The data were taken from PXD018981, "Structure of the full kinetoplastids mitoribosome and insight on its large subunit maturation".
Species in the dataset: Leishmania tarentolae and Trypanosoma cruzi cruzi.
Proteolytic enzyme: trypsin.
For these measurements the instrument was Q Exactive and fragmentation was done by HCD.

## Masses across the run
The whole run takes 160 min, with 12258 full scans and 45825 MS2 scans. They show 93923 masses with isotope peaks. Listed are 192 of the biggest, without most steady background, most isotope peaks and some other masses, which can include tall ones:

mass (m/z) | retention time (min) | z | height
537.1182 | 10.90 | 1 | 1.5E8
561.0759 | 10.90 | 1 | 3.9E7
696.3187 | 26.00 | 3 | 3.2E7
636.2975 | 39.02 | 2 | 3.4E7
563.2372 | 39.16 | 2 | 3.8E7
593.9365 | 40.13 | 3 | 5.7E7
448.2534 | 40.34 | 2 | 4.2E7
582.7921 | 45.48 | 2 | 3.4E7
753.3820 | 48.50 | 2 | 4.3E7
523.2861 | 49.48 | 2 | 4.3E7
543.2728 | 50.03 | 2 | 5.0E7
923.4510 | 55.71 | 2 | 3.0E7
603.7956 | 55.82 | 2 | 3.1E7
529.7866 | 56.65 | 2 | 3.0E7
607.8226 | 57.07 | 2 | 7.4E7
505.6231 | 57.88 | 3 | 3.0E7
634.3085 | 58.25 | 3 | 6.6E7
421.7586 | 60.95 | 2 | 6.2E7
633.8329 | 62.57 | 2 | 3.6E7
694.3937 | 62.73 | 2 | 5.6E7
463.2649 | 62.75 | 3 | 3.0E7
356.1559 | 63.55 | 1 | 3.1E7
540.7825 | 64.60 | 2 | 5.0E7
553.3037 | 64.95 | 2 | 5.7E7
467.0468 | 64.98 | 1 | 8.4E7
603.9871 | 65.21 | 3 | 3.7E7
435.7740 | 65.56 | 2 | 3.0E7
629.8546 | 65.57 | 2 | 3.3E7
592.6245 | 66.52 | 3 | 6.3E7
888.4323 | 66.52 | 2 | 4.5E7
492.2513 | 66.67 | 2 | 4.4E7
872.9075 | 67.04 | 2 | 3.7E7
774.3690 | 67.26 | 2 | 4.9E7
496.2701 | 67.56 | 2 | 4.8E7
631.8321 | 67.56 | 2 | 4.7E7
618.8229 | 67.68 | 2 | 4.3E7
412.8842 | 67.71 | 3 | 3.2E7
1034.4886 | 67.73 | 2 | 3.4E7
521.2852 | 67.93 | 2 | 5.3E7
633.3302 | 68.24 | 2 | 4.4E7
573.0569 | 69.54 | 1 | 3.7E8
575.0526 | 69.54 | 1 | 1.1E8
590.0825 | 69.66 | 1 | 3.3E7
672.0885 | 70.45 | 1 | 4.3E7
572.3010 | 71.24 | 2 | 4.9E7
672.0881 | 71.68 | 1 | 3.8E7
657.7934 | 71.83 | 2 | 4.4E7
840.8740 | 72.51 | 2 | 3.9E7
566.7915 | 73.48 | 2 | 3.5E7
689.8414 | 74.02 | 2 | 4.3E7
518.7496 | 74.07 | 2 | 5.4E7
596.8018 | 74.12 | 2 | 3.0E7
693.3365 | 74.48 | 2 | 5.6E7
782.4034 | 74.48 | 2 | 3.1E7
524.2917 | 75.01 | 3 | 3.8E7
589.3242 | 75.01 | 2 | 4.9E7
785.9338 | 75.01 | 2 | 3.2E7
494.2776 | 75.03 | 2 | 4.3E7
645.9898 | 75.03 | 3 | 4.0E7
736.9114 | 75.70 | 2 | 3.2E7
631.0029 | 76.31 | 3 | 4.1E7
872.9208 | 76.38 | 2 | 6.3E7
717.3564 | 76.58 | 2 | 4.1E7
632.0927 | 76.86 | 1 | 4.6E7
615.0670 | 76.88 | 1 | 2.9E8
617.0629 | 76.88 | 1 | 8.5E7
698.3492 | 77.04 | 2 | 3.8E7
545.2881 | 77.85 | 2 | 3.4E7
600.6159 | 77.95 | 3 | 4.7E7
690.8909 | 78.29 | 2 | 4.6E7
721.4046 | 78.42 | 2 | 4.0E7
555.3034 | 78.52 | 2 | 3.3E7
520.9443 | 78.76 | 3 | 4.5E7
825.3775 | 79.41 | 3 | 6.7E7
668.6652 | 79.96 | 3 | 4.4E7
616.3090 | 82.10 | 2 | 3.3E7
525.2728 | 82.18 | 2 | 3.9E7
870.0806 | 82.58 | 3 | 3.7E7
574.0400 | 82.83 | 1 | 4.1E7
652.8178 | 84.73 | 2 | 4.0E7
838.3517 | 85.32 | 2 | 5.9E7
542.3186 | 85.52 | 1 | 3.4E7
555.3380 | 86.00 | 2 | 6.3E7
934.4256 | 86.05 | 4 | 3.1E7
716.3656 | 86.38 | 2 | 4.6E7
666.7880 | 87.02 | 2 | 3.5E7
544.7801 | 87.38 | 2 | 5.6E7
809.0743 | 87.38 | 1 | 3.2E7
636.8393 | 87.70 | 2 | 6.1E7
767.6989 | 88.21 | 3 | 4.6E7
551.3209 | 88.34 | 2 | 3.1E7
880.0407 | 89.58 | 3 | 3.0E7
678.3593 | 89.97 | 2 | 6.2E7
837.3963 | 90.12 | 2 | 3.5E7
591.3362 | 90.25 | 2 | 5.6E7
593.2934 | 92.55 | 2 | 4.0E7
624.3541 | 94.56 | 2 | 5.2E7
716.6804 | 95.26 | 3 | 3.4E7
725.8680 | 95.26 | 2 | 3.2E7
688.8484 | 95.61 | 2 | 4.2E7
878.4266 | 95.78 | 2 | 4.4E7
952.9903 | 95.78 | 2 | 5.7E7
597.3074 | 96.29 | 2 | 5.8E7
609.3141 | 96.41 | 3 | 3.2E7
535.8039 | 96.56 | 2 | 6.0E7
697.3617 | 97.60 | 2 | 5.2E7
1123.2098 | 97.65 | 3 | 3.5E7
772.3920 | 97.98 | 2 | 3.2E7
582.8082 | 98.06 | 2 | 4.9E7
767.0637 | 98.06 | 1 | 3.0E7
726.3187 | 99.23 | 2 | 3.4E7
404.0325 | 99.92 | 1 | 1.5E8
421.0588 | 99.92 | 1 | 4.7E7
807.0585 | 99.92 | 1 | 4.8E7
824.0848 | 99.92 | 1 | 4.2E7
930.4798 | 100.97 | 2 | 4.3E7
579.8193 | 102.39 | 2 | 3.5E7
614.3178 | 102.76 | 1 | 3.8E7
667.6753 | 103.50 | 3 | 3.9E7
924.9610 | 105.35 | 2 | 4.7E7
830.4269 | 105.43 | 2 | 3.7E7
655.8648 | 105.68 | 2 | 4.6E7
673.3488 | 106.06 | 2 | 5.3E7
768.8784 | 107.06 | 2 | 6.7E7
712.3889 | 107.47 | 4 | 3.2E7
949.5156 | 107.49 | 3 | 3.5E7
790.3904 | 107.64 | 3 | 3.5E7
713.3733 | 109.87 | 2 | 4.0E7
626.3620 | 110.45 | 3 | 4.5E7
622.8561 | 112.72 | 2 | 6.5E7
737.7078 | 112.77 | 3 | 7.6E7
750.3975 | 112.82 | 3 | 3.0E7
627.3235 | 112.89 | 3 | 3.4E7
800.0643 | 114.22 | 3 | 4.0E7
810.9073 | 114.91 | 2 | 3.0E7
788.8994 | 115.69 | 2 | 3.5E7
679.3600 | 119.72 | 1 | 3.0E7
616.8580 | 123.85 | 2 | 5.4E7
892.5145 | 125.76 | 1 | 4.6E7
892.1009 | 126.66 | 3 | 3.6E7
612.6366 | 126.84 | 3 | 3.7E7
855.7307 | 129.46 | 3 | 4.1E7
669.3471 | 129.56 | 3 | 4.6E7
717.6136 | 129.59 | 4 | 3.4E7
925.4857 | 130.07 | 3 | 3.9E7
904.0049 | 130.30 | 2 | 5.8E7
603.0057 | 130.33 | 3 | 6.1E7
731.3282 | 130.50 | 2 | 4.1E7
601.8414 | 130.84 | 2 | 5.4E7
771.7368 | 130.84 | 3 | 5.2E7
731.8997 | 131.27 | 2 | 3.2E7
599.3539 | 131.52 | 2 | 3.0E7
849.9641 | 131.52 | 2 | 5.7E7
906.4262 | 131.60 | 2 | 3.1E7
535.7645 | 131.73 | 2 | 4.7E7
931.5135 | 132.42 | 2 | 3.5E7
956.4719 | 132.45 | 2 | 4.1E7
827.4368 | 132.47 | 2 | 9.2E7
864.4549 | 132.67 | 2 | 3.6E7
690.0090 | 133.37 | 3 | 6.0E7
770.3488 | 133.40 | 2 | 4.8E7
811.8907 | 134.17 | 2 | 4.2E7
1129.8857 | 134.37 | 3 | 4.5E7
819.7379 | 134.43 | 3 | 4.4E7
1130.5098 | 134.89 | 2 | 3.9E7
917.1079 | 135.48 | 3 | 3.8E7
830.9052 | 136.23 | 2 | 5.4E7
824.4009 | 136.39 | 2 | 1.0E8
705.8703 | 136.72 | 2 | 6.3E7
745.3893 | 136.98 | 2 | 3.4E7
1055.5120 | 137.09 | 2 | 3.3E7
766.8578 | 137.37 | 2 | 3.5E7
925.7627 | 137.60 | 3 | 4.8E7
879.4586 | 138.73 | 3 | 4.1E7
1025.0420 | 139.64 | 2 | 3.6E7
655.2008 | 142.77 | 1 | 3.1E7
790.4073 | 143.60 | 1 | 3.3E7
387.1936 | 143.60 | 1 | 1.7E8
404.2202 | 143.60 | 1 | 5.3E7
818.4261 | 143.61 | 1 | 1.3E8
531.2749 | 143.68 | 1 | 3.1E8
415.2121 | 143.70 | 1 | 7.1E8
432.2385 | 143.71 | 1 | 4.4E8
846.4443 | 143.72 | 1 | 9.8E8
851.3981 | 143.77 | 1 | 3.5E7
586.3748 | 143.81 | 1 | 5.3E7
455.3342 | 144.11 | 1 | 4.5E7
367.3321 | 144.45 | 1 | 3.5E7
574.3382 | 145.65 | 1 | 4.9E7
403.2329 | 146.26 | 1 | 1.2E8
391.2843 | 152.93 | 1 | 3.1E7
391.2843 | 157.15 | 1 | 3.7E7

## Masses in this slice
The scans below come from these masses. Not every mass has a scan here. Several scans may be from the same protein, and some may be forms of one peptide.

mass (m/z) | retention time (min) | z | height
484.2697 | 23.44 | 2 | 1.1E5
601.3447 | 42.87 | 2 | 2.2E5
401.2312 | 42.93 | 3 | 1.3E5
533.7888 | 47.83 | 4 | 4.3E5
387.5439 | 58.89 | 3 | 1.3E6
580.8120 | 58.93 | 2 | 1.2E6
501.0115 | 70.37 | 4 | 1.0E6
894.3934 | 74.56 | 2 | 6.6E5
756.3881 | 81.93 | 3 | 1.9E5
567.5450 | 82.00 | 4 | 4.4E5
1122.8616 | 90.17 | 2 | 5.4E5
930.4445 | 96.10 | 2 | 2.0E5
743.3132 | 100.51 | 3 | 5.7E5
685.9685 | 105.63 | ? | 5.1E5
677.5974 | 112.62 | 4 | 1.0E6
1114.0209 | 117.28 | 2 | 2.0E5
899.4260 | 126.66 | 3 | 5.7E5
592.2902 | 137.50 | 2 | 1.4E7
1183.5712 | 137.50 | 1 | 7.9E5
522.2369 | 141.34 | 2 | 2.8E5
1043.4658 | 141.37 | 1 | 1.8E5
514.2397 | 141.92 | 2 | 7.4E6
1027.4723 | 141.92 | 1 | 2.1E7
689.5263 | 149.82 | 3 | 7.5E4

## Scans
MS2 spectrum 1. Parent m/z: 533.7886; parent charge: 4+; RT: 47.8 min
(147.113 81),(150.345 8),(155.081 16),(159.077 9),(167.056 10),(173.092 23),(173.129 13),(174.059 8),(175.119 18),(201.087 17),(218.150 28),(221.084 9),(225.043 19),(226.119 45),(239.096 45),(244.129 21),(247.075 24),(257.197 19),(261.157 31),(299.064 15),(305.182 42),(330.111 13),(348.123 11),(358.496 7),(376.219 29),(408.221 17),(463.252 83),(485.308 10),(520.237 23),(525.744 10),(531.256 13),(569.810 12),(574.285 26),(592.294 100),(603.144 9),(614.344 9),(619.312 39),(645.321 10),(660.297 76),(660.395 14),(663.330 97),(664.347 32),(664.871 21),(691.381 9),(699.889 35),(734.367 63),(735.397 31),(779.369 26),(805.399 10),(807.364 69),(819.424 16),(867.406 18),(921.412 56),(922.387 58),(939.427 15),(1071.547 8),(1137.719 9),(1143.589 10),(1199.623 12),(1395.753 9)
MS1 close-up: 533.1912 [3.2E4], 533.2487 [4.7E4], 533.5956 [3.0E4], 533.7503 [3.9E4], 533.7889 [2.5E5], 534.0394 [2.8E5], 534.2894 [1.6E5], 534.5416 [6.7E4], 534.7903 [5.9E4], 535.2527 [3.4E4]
Annotated peaks: none made
Candidate: unassigned

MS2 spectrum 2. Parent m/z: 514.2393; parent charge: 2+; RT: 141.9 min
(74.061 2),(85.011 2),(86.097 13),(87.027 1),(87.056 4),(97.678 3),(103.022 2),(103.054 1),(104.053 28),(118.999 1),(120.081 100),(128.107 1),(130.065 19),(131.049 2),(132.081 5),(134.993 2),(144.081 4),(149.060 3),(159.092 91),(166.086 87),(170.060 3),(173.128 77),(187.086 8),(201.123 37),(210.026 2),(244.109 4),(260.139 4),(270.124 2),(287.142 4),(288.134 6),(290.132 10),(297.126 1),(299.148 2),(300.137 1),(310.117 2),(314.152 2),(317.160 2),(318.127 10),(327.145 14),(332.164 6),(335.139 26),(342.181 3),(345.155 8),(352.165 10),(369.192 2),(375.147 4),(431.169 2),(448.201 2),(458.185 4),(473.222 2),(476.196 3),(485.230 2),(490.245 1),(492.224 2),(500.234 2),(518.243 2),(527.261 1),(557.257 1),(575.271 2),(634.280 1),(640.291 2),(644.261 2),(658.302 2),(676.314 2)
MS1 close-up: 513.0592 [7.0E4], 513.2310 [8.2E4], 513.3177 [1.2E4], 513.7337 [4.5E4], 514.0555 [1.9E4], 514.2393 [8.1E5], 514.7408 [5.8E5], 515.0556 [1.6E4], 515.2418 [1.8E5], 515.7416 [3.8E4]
Annotated peaks: imm T (74.061); imm L/I (86.097); imm M (104.053); imm F (120.081); imm W (159.092); y1 (166.086); a2 (173.128); b2 (201.123); int WG (244.109); int TW-CO (260.139); int TW-H2O (270.124); int TW (288.134); int MW-CO (290.132); b3-H2O (314.152); int MW (318.127); int WGT-H2O (327.145); b3 (332.164); int WGT (345.155); y2 (352.165); int MWG (375.147); int MWGT (476.196); a4 (490.245); y4-H2O (492.224); b4-H2O (500.234); b4 (518.243); b5-H2O (557.257); b6-H2O (658.302); b6 (676.314)
Candidate: SLMWGTWF (very strong)
Protein: Uncharacterized protein (LtaPh_0801200, A0A640KAH6)

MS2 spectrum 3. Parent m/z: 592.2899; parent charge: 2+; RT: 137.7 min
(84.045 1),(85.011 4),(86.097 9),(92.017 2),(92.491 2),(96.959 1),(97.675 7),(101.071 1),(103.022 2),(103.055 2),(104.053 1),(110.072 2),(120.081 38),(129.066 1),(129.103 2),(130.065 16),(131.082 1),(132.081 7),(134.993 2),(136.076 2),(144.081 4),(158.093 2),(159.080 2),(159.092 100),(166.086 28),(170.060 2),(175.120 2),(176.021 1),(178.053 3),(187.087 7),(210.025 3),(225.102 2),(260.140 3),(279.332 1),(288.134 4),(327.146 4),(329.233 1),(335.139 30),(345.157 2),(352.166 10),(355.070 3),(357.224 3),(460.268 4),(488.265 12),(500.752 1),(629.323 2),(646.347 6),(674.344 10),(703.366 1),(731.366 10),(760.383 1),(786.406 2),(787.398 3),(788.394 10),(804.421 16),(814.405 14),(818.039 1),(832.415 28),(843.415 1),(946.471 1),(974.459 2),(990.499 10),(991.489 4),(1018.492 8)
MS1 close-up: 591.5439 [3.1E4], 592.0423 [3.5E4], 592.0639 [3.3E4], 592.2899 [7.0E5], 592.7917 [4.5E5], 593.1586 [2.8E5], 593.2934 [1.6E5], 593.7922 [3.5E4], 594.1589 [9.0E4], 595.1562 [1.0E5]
Against scan 2, this peptide measures about 156.10 Da heavier. Recurring here: scan 2's y1 and y2. Moved by the same mass: scan 2's b2 to 357.224 (b3 here), b3 to 488.265 (b4 here), b4 to 674.344 (b5 here), b6 to 832.415 (b7 here).
Annotated peaks: imm L/I (86.097); imm M (104.053); imm F (120.081); imm W (159.092); y1 (166.086); int TW-CO (260.140); int TW (288.134); int WGT-H2O (327.146); a3 (329.233); int WGT (345.157); y2 (352.166); b3 (357.224); a4 (460.268); b4 (488.265); a5 (646.347); b5 (674.344); a6 (703.366); b6 (731.366); a7 (804.421); b7-H2O (814.405); b7 (832.415); a8 (990.499); b8 (1018.492)
Candidate: RSLMWGTWF (very strong)
Protein: Uncharacterized protein (LtaPh_0801200, A0A640KAH6)

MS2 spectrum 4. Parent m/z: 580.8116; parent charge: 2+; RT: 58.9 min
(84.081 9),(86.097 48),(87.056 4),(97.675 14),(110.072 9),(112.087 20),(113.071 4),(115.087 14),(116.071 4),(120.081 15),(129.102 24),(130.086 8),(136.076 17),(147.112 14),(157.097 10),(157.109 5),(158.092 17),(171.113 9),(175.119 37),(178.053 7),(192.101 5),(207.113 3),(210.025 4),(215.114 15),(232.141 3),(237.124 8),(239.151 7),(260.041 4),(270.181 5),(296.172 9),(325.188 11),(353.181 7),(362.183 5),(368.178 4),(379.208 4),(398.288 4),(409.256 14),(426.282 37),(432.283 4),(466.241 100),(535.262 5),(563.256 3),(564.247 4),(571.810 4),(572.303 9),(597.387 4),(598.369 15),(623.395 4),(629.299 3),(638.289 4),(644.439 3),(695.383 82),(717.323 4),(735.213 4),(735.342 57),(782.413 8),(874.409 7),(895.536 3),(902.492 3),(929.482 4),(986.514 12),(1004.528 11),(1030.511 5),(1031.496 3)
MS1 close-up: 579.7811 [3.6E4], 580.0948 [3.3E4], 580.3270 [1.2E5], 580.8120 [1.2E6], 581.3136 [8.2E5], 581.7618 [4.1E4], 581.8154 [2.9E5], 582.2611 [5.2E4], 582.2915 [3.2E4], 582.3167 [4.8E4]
Annotated peaks: imm L/I (86.097); imm R-NH3 (112.087); imm F (120.081); int GV-CO (129.102); int GV (157.097); y1-H2O (157.109); y1-NH3 (158.092); b2 (171.113); y1 (175.119); y2-NH3 (215.114); y2 (232.141); b3 (270.181); y3-NH3 (362.183); y7++ (368.178); y3 (379.208); a4 (398.288); b4-NH3 (409.256); b4 (426.282); y4 (466.241); y5-H2O (563.256); y5-NH3 (564.247); precursor-H2O++ (571.810); precursor-NH3++ (572.303); y6 (638.289); b7 (695.383); y7 (735.342); b8 (782.413); y8-NH3 (874.409); b9 (929.482); b10 (986.514); y10-NH3 (1030.511)
Candidate: LGVRPGN(+0.98)SFGR (very strong)
Protein: Uncharacterized protein (LtaPh_0801200, A0A640KAH6)

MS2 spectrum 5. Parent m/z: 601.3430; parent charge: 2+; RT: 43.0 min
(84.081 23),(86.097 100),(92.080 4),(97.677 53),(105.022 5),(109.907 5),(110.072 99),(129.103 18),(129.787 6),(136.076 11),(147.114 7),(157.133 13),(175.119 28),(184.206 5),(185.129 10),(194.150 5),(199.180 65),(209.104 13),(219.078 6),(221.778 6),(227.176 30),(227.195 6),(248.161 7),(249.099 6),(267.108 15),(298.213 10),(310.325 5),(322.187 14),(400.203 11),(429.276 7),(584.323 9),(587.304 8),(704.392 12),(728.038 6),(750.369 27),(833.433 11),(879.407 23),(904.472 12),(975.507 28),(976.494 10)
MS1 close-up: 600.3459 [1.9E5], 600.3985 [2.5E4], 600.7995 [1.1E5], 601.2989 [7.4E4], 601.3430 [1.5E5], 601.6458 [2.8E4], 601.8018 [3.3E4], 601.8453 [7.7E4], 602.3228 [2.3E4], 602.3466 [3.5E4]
Annotated peaks: imm K-NH3 (84.081); imm L/I (86.097); y1-H2O (129.103); y1 (147.114); a2 (199.180); b2 (227.176); y2 (248.161); b3 (298.213); y4-H2O (429.276); y7 (704.392); y8 (833.433); y9 (904.472); y10 (975.507)
Candidate: LIAAEDAAKATK (very strong)
Protein: 60S ribosomal protein L27A/L29, putative (LtaPh_3538661, A0A640KZE2)

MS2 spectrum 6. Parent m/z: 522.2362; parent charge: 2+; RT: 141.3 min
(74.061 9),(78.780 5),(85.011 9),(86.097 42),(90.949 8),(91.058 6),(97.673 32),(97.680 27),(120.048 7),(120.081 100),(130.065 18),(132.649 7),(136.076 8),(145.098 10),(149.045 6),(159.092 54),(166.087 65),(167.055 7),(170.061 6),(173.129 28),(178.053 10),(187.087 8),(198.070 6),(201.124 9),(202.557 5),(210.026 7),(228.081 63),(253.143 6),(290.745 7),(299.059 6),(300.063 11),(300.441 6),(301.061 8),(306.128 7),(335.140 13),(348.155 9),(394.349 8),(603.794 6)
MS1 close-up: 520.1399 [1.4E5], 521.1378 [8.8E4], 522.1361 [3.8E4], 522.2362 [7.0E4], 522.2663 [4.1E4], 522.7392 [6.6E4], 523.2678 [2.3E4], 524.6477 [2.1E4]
Against scan 2, the neutral mass is about 15.99 Da heavier. The peaks in common include scan 2's b2 and y1. Shifted by that mass: that scan's b3 to 348.155.
Annotated peaks: imm T (74.061); imm L/I (86.097); imm F (120.081); imm W (159.092); y1 (166.087); a2 (173.129); b2 (201.124); b3 (348.155)
Candidate: SLM(+15.99)WGTWF (strong)
Protein: Uncharacterized protein (LtaPh_0801200, A0A640KAH6)

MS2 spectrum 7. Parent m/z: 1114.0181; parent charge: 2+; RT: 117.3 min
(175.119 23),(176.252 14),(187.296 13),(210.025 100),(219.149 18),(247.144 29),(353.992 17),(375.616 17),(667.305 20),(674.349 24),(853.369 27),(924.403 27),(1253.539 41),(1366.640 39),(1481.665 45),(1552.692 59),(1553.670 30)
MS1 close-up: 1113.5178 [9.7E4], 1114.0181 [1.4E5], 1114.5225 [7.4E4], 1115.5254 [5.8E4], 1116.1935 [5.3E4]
Annotated peaks: none made
Candidate: unassigned

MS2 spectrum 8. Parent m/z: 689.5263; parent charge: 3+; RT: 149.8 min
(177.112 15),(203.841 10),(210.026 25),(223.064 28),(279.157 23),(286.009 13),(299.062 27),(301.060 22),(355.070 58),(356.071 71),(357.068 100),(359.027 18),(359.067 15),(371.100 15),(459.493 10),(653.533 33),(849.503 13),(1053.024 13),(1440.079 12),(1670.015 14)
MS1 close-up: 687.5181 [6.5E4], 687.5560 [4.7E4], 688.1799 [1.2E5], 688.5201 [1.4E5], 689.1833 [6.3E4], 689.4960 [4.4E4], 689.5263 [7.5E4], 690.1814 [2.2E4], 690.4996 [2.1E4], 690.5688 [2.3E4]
Annotated peaks: none made
Candidate: no confident match

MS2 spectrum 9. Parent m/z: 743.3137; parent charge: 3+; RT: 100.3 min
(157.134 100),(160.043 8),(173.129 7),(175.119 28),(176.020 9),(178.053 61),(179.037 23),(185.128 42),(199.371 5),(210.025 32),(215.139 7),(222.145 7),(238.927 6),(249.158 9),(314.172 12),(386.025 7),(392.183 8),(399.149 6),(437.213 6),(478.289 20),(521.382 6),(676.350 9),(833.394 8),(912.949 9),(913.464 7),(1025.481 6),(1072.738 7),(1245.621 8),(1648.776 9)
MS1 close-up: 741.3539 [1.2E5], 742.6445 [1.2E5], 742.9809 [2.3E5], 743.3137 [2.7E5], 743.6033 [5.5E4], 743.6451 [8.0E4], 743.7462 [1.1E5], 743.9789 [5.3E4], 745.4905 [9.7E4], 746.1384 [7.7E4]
Annotated peaks: none made
Candidate: no reliable match

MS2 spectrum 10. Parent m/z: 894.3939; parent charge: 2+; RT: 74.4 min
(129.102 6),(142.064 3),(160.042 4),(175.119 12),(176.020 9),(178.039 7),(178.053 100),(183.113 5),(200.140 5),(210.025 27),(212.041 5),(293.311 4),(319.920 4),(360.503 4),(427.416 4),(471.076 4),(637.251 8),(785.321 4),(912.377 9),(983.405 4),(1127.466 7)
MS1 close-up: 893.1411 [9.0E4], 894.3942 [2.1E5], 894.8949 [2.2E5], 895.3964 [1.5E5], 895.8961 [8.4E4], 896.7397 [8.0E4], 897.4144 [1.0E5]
Annotated peaks: y1 (175.119); b2-H2O (183.113); y5 (637.251); y17-H2O++ (785.321); y8 (912.377); y9 (983.405); y11 (1127.466)
Candidate: ISGGGTSTSGAGAFGNMC(+57.02)R (strong)
Protein: Ribosomal protein L1a, putative (LtaPh_2520800, A0A640KLM9)

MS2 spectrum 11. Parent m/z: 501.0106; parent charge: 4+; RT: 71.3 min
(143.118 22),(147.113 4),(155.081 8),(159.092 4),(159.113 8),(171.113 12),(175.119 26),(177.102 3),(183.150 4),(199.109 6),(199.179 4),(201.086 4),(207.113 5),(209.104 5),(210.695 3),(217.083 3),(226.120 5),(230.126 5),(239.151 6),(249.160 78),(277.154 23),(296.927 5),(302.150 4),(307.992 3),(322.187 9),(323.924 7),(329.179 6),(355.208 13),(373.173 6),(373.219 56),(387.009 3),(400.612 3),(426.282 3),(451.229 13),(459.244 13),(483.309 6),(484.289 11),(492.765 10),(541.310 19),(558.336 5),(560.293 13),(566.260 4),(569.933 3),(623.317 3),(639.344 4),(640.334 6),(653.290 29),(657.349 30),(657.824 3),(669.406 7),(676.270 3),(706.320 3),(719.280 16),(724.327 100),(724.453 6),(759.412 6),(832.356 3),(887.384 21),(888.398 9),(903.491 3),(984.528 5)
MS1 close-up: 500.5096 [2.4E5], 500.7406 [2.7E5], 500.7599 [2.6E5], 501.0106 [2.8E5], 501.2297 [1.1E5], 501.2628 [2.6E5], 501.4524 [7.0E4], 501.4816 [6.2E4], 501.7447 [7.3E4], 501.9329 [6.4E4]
Annotated peaks: none made
Candidate: no confident match
Several fragments fit a peptide of similar m/z: VRVADKQDEPGFPTHFR (4+, m/z 500.51): y1 (175.119); y2 (322.187); b4 (426.282); y3 (459.244); b5 (541.310); y4 (560.293); y5 (657.349); b6 (669.406)

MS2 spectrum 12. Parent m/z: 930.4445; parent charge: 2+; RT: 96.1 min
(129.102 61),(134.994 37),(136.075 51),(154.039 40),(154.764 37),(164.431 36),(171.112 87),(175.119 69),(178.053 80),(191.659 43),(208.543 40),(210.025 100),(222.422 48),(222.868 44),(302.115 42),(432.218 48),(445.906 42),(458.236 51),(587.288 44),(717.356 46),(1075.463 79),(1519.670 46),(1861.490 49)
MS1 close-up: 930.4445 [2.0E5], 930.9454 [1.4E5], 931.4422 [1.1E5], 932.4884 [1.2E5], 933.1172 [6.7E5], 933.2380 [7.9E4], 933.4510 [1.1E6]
Annotated peaks: b2 (171.112); y1 (175.119); y3 (432.218); b6 (587.288); y6 (717.356); y9 (1075.463); y13 (1519.670)
Candidate: AVVADMVVNEDGEVEQR (strong)
Protein: Translation initiation factor, putative (LtaPh_1714200, A0A640KF16)

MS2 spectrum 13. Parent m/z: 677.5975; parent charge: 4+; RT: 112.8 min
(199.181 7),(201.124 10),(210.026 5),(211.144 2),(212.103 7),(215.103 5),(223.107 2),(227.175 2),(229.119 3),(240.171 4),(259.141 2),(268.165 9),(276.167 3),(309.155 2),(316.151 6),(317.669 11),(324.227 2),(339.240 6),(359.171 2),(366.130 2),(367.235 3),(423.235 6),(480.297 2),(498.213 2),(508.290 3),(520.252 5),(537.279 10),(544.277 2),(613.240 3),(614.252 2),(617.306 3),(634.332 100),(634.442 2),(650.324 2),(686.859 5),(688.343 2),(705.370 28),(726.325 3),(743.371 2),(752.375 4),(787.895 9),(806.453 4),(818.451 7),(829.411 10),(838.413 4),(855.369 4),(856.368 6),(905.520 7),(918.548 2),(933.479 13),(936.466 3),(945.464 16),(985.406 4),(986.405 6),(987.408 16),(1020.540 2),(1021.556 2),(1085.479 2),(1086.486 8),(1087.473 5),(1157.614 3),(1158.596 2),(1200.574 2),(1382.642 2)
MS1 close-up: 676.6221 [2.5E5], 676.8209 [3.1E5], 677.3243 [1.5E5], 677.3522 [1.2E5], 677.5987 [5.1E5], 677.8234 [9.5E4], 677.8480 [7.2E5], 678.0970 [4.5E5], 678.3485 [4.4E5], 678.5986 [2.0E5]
Annotated peaks: none made
Candidate: no reliable match
Several fragments fit a peptide of similar m/z: GPIVMELDC(+57.02)YR (2+, m/z 676.82): b3 (268.165); b4 (367.235); y3 (498.213); y4 (613.240); y5 (726.325); y6 (855.369); y7 (986.405); y8 (1085.479)

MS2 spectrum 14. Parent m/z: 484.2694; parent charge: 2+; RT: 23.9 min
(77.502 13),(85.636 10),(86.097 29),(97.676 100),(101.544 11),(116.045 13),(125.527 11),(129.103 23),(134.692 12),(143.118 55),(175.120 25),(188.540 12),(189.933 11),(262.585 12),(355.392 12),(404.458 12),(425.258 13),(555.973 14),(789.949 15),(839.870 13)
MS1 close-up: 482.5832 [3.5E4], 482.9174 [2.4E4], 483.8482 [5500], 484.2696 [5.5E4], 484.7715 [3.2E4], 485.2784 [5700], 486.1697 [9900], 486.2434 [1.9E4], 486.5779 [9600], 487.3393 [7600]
Annotated peaks: imm L/I (86.097); y1 (175.120)
Candidate: KAHELDVR (weak)
Protein: Putative 60S ribosomal protein L32 (C3747_243g122c, A0A2V2VSY4, Trypanosoma cruzi), if the peptide is right

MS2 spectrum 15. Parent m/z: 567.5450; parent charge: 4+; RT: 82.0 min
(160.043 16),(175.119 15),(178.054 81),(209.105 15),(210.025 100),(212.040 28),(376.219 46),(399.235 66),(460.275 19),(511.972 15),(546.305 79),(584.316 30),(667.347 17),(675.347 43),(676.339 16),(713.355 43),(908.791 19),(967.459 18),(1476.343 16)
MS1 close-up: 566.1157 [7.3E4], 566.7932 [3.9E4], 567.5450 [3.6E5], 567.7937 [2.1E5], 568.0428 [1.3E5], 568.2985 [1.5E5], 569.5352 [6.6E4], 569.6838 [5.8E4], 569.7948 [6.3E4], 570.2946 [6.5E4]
Annotated peaks: int AH (209.105); y3 (376.219); b3 (399.235); b4 (546.305); y5 (584.316); b5 (675.347); y6 (713.355)
Candidate: RLEFENGPLRDQVEAHTQK (strong)
Protein: Letm1 RBD domain-containing protein (C4B63_43g160, A0A2V2V793, Trypanosoma cruzi)

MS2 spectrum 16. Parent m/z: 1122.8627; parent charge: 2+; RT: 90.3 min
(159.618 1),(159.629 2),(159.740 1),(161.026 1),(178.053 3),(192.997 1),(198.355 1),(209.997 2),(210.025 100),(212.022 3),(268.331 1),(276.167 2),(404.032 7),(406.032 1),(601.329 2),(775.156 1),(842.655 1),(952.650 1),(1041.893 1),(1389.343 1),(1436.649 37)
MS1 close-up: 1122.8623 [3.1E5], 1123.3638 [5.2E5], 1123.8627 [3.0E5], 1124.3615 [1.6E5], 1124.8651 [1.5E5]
Annotated peaks: none made
Candidate: no confident match

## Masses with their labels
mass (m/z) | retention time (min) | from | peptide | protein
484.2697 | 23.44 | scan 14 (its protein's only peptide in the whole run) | KAHELDVR (only a guess) | Putative 60S ribosomal protein L32 (A0A2V2VSY4), if the peptide is right (rests on one peptide)
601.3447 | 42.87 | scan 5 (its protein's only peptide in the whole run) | LIAAEDAAKATK | 60S ribosomal protein L27A/L29, putative (A0A640KZE2) (rests on one peptide)
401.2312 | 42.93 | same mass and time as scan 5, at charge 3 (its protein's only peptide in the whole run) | LIAAEDAAKATK | 60S ribosomal protein L27A/L29, putative (A0A640KZE2) (rests on one peptide)
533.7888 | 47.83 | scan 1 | unknown | -
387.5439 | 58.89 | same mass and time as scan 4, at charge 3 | LGVRPGN(+0.98)SFGR | Uncharacterized protein (A0A640KAH6)
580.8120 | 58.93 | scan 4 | LGVRPGN(+0.98)SFGR | Uncharacterized protein (A0A640KAH6)
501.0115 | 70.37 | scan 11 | unknown | -
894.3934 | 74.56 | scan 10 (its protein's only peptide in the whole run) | ISGGGTSTSGAGAFGNMC(+57.02)R | Ribosomal protein L1a, putative (A0A640KLM9) (rests on one peptide)
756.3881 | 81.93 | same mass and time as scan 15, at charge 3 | RLEFENGPLRDQVEAHTQK | Letm1 RBD domain-containing protein (A0A2V2V793)
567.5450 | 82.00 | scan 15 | RLEFENGPLRDQVEAHTQK | Letm1 RBD domain-containing protein (A0A2V2V793)
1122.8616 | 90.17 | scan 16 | unknown | -
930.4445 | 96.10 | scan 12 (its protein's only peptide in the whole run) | AVVADMVVNEDGEVEQR | Translation initiation factor, putative (A0A640KF16) (rests on one peptide)
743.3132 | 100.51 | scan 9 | unknown | -
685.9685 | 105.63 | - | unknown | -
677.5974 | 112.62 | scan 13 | unknown | -
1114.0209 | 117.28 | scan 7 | unknown | -
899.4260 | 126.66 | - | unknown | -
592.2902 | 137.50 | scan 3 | RSLMWGTWF | Uncharacterized protein (A0A640KAH6)
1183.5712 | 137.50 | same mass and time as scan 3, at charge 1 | RSLMWGTWF | Uncharacterized protein (A0A640KAH6)
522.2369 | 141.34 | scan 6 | SLM(+15.99)WGTWF | Uncharacterized protein (A0A640KAH6)
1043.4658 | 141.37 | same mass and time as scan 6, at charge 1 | SLM(+15.99)WGTWF | Uncharacterized protein (A0A640KAH6)
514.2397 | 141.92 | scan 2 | SLMWGTWF | Uncharacterized protein (A0A640KAH6)
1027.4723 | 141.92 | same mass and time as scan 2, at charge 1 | SLMWGTWF | Uncharacterized protein (A0A640KAH6)
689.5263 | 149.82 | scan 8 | unknown | -

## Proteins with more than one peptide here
- Scans 2, 3, 4 and 6: 3 peptides of Uncharacterized protein (LtaPh_0801200, A0A640KAH6). These scans cover residues 250-269 of its 269 residues.